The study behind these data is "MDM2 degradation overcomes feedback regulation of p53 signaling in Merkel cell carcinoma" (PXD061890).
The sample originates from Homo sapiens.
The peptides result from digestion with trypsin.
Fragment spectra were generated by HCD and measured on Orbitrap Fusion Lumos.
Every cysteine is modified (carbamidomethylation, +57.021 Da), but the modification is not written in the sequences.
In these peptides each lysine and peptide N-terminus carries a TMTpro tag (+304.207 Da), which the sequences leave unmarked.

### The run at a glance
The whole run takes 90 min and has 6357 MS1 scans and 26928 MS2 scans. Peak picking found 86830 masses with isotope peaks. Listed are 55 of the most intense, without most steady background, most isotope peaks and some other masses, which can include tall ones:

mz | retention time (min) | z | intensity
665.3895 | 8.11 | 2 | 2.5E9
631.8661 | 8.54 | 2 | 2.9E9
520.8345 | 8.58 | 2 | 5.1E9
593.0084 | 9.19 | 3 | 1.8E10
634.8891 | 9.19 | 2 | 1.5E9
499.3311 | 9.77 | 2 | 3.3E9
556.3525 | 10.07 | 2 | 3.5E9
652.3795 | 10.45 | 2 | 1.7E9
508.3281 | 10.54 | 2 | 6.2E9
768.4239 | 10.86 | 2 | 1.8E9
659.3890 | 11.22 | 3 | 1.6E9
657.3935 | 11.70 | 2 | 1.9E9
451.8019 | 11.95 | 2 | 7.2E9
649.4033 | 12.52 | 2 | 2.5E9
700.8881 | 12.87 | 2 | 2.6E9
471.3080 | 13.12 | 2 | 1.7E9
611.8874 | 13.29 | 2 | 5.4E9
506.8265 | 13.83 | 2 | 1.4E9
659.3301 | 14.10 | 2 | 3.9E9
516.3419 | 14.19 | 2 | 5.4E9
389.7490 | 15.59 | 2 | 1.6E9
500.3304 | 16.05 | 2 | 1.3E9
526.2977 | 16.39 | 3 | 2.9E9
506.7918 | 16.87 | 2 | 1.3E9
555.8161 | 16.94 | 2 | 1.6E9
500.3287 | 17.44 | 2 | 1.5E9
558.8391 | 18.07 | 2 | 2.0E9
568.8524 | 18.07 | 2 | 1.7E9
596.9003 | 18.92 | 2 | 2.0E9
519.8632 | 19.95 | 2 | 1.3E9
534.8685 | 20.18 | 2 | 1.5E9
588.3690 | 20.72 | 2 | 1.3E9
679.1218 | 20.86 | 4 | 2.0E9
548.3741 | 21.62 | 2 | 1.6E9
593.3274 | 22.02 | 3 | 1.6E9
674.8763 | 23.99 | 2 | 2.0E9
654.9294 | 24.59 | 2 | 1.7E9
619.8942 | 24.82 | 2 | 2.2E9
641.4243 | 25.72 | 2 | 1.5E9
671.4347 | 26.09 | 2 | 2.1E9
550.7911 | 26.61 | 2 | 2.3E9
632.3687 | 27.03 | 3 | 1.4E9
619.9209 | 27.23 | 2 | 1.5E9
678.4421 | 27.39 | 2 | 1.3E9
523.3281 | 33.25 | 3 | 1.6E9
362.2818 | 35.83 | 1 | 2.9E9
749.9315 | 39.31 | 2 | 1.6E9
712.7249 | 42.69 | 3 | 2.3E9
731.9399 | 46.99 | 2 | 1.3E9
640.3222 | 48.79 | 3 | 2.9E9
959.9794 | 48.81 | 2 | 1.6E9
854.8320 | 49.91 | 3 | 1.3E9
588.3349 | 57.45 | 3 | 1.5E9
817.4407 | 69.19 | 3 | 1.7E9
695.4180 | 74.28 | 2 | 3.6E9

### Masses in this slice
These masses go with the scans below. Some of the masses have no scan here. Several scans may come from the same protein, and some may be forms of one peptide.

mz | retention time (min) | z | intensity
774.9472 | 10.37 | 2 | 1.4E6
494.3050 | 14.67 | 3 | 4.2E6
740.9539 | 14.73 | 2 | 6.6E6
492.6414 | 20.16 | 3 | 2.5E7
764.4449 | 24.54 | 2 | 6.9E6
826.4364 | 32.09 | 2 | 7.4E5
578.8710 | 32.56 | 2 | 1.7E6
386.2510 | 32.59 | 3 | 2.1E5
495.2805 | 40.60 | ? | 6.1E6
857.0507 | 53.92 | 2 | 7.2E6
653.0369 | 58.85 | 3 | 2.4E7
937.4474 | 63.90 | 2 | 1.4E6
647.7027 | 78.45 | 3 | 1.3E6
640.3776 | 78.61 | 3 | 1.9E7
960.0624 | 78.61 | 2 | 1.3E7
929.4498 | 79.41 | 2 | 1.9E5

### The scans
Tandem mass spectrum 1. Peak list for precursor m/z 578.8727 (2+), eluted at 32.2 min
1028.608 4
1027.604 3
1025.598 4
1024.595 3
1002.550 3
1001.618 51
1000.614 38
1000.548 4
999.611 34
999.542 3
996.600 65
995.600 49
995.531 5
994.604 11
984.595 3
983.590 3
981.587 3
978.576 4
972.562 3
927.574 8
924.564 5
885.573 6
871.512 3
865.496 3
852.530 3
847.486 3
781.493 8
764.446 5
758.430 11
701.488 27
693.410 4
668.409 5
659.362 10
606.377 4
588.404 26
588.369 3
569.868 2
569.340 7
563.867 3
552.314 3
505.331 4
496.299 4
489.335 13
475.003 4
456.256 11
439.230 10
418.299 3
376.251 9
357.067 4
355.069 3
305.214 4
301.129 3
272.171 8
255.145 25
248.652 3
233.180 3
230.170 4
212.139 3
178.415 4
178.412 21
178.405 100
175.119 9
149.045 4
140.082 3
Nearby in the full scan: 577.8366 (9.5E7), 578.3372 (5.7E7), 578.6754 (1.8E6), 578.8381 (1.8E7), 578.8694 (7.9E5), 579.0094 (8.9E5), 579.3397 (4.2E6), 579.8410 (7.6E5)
Interpretation: ALVLPSPR 99%
Matched peaks:
m/z 175.119: y1
m/z 255.145: y2-NH3
m/z 272.171: y2
m/z 305.214: cleaved tag
m/z 376.251: b1
m/z 439.230: y4-NH3
m/z 456.256: y4
m/z 489.335: b2
m/z 552.314: y5-NH3
m/z 569.340: y5
m/z 569.868: p-H2O^2
m/z 588.404: b3
m/z 668.409: y6
m/z 701.488: b4
m/z 781.493: y7
m/z 885.573: b6

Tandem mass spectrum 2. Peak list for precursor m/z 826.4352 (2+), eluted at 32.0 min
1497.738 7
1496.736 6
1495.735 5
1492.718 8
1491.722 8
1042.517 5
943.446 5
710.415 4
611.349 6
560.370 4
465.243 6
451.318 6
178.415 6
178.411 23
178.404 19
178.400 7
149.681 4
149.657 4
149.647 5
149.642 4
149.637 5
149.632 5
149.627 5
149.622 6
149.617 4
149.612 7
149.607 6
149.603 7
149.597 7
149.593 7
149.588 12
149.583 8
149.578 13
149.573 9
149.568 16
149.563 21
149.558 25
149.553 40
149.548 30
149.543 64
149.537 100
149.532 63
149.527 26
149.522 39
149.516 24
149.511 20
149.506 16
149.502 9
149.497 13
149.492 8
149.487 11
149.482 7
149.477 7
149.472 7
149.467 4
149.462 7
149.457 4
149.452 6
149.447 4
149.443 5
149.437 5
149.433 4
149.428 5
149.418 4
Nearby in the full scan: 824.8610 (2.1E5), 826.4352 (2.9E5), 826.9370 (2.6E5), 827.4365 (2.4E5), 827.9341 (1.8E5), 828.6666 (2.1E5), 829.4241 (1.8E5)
Interpretation: CFACVVCK 30%
Matched peaks:
m/z 451.318: y1
m/z 465.243: b1
m/z 611.349: y2
m/z 710.415: y3

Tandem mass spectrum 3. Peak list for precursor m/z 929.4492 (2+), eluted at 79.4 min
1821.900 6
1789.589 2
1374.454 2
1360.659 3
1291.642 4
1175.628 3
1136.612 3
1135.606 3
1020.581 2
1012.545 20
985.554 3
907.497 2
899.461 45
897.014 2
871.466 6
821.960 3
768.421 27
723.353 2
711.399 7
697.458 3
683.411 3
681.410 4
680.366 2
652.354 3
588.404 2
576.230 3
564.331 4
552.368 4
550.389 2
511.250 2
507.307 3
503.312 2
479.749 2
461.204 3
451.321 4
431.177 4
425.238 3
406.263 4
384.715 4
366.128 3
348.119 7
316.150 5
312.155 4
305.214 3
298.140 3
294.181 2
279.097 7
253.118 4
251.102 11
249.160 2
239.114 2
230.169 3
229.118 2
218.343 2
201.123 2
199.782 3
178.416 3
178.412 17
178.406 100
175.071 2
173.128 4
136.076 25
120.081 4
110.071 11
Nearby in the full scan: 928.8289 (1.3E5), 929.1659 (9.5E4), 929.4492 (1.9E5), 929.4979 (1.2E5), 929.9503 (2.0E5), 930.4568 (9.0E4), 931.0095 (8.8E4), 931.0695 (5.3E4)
Interpretation: TTGFGMIYDSLDYA 99%
Matched peaks:
m/z 120.081: imm(F)
m/z 136.076: imm(Y)
m/z 253.118: y2
m/z 298.140: int. DSL-H2O
m/z 305.214: cleaved tag
m/z 316.150: int. DSL
m/z 348.119: int. YDS-H2O
m/z 366.128: int. YDS
m/z 406.263: b1
m/z 431.177: int. DSLD
m/z 507.307: b2
m/z 564.331: b3
m/z 711.399: b4
m/z 768.421: b5
m/z 871.466: a6
m/z 899.461: b6
m/z 1012.545: b7

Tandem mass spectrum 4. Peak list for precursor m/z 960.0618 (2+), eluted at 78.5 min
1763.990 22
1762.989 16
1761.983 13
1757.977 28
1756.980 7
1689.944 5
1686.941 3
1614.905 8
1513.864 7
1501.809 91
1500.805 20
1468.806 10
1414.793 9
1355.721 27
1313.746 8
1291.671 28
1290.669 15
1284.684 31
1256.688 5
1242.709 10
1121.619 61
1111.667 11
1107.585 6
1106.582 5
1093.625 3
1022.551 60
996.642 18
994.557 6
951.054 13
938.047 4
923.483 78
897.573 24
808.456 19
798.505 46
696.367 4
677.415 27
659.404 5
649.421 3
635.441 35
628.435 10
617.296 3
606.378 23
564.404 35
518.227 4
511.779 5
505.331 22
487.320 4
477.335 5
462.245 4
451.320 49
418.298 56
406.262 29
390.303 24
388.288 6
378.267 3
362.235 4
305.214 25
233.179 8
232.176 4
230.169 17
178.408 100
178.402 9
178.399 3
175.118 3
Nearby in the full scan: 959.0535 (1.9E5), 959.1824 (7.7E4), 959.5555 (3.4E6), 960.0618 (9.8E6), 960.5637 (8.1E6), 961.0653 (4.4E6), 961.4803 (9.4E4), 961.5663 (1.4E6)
Interpretation: TVTAMDVVYALK 99%
Matched peaks:
m/z 305.214: cleaved tag
m/z 378.267: a1
m/z 406.262: b1
m/z 451.320: y1
m/z 477.335: a2
m/z 487.320: b2-H2O
m/z 505.331: b2
m/z 564.404: y2
m/z 606.378: b3
m/z 635.441: y3
m/z 649.421: a4
m/z 659.404: b4-H2O
m/z 677.415: b4
m/z 798.505: y4
m/z 808.456: b5
m/z 897.573: y5
m/z 923.483: b6
m/z 951.054: p-H2O^2
m/z 994.557: a7
m/z 996.642: y6
m/z 1022.551: b7
m/z 1093.625: a8
m/z 1111.667: y7
m/z 1121.619: b8
m/z 1242.709: y8
m/z 1256.688: a9
m/z 1284.684: b9
m/z 1313.746: y9
m/z 1355.721: b10
m/z 1414.793: y10
m/z 1468.806: b11
m/z 1513.864: y11

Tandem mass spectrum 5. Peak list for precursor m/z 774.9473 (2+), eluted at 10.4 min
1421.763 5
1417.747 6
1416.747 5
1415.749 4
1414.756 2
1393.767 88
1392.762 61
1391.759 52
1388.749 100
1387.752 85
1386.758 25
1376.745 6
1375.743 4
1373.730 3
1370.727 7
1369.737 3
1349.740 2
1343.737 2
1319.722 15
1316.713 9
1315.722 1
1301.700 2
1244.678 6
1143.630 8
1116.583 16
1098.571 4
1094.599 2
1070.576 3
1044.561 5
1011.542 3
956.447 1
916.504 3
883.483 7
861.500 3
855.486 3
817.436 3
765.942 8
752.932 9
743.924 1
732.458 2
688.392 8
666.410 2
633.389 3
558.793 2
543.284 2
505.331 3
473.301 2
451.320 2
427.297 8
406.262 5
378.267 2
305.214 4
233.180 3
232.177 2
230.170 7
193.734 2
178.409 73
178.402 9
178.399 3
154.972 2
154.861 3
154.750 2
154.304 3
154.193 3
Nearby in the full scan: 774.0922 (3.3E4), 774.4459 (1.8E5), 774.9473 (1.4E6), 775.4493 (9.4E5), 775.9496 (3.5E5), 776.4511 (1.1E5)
Interpretation: TVQVEQSK with a sodium ion in place of a proton (+21.982 Da); the site is not settled 40%
Matched peaks:
m/z 305.214: cleaved tag
m/z 378.267: a1
m/z 406.262: b1
m/z 451.320: y1
m/z 505.331: b2
m/z 633.389: b3
m/z 666.410: y3
m/z 732.458: b4
m/z 765.942: p-H2O^2
m/z 817.436: y4
m/z 855.486: a5
m/z 883.483: b5
m/z 916.504: y5
m/z 1011.542: b6
m/z 1044.561: y6
m/z 1070.576: a7
m/z 1098.571: b7
m/z 1143.630: y7

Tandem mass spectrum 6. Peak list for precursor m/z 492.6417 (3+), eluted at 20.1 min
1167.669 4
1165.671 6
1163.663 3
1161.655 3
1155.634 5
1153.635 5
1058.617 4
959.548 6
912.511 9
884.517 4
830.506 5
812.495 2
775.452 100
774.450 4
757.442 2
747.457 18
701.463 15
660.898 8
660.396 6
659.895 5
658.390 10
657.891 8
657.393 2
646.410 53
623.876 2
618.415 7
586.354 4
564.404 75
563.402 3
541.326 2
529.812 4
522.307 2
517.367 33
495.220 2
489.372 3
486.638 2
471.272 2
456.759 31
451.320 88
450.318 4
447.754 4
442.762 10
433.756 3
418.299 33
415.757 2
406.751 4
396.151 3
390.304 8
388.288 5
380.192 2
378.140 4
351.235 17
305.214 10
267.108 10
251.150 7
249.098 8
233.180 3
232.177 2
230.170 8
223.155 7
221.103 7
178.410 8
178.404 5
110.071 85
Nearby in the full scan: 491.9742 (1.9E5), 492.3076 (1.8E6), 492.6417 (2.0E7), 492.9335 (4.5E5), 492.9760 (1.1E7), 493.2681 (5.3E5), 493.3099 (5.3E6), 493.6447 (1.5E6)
Interpretation: LVEEHLK 99%
Matched peaks:
m/z 110.071: imm(H)
m/z 223.155: int. HL-CO
m/z 249.098: int. EH-H2O
m/z 251.150: int. HL
m/z 267.108: int. EH
m/z 305.214: cleaved tag
m/z 351.235: y3^2
m/z 378.140: int. EEH-H2O
m/z 380.192: int. EHL
m/z 390.304: a1
m/z 396.151: int. EEH
m/z 406.751: y4-H2O^2
m/z 415.757: y4^2
m/z 418.299: b1
m/z 447.754: b5-H2O^2
m/z 451.320: y1
m/z 456.759: b5^2
m/z 471.272: y5-H2O^2
m/z 486.638: p-H2O^3
m/z 489.372: a2
m/z 495.220: int. VEEH
m/z 517.367: b2
m/z 529.812: y6^2
m/z 564.404: y2
m/z 618.415: a3
m/z 646.410: b3
m/z 701.463: y3
m/z 747.457: a4
m/z 757.442: b4-H2O
m/z 775.452: b4
m/z 812.495: y4-H2O
m/z 830.506: y4
m/z 884.517: a5
m/z 912.511: b5
m/z 959.548: y5
m/z 1058.617: y6

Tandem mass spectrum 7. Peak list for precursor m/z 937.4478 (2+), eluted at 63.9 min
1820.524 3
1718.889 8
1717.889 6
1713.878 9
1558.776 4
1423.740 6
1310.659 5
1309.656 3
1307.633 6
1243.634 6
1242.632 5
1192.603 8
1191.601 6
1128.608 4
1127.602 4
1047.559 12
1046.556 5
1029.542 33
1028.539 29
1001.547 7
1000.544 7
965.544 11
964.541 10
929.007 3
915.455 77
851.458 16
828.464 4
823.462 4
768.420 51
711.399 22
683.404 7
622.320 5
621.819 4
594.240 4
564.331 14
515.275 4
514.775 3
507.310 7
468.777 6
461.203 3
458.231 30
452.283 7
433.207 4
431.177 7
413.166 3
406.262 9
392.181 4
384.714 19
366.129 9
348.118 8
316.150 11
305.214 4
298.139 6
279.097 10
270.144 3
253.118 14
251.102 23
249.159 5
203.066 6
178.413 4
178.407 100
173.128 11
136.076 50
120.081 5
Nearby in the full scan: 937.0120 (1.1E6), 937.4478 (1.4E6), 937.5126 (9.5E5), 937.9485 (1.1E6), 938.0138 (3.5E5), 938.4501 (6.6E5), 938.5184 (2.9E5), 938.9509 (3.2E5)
Relative to scan 3, this peptide measures about 16.00 Da heavier. Recurring here: that scan's b1, b2, b3, b4, b5 and y2. Moved by the same mass: that scan's b6 to 915.455, b7 to 1028.539.
Interpretation: TTGFGM[+15.9949]IYDSLDYA 99%
Matched peaks:
m/z 120.081: imm(F)
m/z 136.076: imm(Y)
m/z 253.118: y2
m/z 298.139: int. DSL-H2O
m/z 305.214: cleaved tag
m/z 316.150: int. DSL
m/z 348.118: int. YDS-H2O
m/z 366.129: int. YDS
m/z 392.181: int. IYD
m/z 406.262: b1
m/z 431.177: int. DSLD
m/z 507.310: b2
m/z 564.331: b3
m/z 683.404: a4
m/z 711.399: b4
m/z 768.420: b5
m/z 851.458: b6-CH4SO
m/z 915.455: b6
m/z 964.541: b7-CH4SO
m/z 965.544: b7-CH4SO M+1
m/z 1000.544: a7
m/z 1001.547: a7 M+1
m/z 1028.539: b7
m/z 1029.542: b7 M+1
m/z 1127.602: b8-CH4SO
m/z 1128.608: b8-CH4SO M+1
m/z 1191.601: b8
m/z 1192.603: b8 M+1
m/z 1242.632: b9-CH4SO
m/z 1243.634: b9-CH4SO M+1

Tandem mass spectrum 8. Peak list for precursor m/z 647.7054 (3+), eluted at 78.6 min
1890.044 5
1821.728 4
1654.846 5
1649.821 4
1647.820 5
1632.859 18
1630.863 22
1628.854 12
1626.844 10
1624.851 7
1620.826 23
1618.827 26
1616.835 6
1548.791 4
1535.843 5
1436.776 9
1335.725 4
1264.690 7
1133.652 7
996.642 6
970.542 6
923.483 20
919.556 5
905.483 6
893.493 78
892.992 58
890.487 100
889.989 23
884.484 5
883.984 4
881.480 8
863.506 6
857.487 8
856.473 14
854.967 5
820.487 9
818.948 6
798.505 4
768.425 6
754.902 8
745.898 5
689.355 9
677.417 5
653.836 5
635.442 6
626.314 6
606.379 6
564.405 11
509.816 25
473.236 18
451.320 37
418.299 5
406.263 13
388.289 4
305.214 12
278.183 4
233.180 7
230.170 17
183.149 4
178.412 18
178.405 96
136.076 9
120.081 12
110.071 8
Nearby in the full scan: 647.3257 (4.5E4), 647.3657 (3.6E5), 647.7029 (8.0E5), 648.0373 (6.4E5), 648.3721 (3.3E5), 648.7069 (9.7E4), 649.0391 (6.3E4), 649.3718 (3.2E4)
Interpretation: no reliable match

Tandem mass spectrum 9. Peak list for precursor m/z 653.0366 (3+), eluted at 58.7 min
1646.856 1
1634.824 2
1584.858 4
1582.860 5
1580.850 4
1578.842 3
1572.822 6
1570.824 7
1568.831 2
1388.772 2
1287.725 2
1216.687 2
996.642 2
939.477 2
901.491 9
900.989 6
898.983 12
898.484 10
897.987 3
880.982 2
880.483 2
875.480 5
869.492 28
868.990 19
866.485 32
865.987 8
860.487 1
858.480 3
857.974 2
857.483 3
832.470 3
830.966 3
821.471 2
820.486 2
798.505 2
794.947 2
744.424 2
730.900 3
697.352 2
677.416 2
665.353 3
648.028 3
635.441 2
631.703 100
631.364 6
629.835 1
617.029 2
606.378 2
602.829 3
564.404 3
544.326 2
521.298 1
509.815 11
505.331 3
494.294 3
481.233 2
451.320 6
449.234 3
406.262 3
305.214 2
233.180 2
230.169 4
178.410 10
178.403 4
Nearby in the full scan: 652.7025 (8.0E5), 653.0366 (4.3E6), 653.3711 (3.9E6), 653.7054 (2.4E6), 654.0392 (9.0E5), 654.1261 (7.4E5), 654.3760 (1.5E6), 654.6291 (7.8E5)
Interpretation: TVTAM[+15.9949]DVVYALK + a sodium ion in place of a proton (+21.982 Da) (site open) 40%
Matched peaks:
m/z 305.214: cleaved tag
m/z 406.262: b1
m/z 451.320: y1
m/z 505.331: b2
m/z 564.404: y2
m/z 606.378: b3
m/z 631.703: p-CH4SO^3
m/z 635.441: y3
m/z 677.416: b4
m/z 798.505: y4
m/z 996.642: y6
m/z 1216.687: y8-CH4SO
m/z 1287.725: y9-CH4SO
m/z 1388.772: y10-CH4SO

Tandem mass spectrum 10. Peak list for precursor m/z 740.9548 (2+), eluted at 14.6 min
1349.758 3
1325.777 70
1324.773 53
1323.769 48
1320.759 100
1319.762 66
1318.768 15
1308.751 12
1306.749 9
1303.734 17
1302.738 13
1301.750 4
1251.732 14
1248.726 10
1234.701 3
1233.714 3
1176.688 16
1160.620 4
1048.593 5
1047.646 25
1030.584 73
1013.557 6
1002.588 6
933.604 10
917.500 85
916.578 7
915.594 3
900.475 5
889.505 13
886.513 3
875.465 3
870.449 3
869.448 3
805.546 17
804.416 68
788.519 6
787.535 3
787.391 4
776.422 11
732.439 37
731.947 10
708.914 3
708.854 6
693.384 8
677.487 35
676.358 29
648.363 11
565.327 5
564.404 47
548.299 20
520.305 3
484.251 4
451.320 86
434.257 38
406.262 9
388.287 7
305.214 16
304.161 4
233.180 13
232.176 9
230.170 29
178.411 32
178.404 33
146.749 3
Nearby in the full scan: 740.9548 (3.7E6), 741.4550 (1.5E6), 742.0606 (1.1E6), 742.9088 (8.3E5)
Interpretation: ENQQLIK 99%
Matched peaks:
m/z 305.214: cleaved tag
m/z 406.262: a1
m/z 434.257: b1
m/z 451.320: y1
m/z 484.251: int. NQQL
m/z 520.305: a2
m/z 548.299: b2
m/z 564.404: y2
m/z 648.363: a3
m/z 676.358: b3
m/z 677.487: y3
m/z 731.947: p-H2O^2
m/z 732.439: p-NH3^2
m/z 776.422: a4
m/z 787.391: b4-NH3
m/z 787.535: y4-H2O
m/z 788.519: y4-NH3
m/z 804.416: b4
m/z 805.546: y4
m/z 889.505: a5
m/z 900.475: b5-NH3
m/z 916.578: y5-NH3
m/z 917.500: b5
m/z 933.604: y5
m/z 1002.588: a6
m/z 1013.557: b6-NH3
m/z 1030.584: b6
m/z 1047.646: y6

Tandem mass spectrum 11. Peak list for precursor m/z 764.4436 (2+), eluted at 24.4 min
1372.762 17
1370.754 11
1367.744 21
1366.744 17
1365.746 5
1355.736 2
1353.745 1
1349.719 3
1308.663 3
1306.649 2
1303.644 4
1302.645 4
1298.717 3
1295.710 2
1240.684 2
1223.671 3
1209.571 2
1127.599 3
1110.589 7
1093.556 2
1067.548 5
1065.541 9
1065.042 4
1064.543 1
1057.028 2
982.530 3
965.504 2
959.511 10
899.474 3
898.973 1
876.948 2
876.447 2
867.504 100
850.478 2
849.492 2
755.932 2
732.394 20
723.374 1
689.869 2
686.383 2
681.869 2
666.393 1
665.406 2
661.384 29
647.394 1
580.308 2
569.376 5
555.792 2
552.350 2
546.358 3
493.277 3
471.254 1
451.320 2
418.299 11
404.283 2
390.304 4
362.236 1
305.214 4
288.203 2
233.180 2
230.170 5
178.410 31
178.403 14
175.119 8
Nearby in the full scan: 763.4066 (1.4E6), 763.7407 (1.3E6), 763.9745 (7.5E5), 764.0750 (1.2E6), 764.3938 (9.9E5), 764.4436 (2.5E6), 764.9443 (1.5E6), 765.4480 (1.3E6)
Interpretation: LQDPSNPAIIR 99%
Matched peaks:
m/z 175.119: y1
m/z 288.203: y2
m/z 305.214: cleaved tag
m/z 390.304: a1
m/z 418.299: b1
m/z 546.358: b2
m/z 552.350: y5-NH3
m/z 569.376: y5
m/z 580.308: int. PSNPAI
m/z 661.384: b3
m/z 666.393: y6-NH3
m/z 755.932: p-NH3^2
m/z 849.492: y8-H2O
m/z 850.478: y8-NH3
m/z 867.504: y8
m/z 959.511: b6
m/z 965.504: y9-NH3
m/z 982.530: y9
m/z 1093.556: y10-NH3
m/z 1110.589: y10
m/z 1127.599: b8
m/z 1240.684: b9

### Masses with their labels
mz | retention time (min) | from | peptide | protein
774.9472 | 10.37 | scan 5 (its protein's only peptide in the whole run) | TVQVEQSK with a sodium ion in place of a proton (+21.982 Da); the site is not settled (only a guess) | SEPTIN7, if the peptide is right (rests on one peptide)
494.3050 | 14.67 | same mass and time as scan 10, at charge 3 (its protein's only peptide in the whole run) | ENQQLIK | TACC3 (rests on one peptide)
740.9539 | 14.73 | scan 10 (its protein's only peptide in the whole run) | ENQQLIK | TACC3 (rests on one peptide)
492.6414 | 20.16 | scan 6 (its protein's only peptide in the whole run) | LVEEHLK | KAT8 (rests on one peptide)
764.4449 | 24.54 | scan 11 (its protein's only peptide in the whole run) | LQDPSNPAIIR | RRN3P2 (or a close relative) (rests on one peptide)
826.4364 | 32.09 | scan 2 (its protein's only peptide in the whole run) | CFACVVCK (only a guess) | LHX3, if the peptide is right (rests on one peptide)
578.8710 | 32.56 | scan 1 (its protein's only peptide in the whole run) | ALVLPSPR | LIG1 (rests on one peptide)
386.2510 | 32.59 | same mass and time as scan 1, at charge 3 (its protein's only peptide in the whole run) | ALVLPSPR | LIG1 (rests on one peptide)
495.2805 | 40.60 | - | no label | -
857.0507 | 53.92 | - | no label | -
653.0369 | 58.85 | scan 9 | TVTAM[+15.9949]DVVYALK + a sodium ion in place of a proton (+21.982 Da) (site open) (only a guess) | H4C1, if the peptide is right
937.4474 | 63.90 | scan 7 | TTGFGM[+15.9949]IYDSLDYA | RPS24
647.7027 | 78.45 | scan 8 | no label | -
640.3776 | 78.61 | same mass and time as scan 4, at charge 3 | TVTAMDVVYALK | H4C1
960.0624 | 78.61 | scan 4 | TVTAMDVVYALK | H4C1
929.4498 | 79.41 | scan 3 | TTGFGMIYDSLDYA | RPS24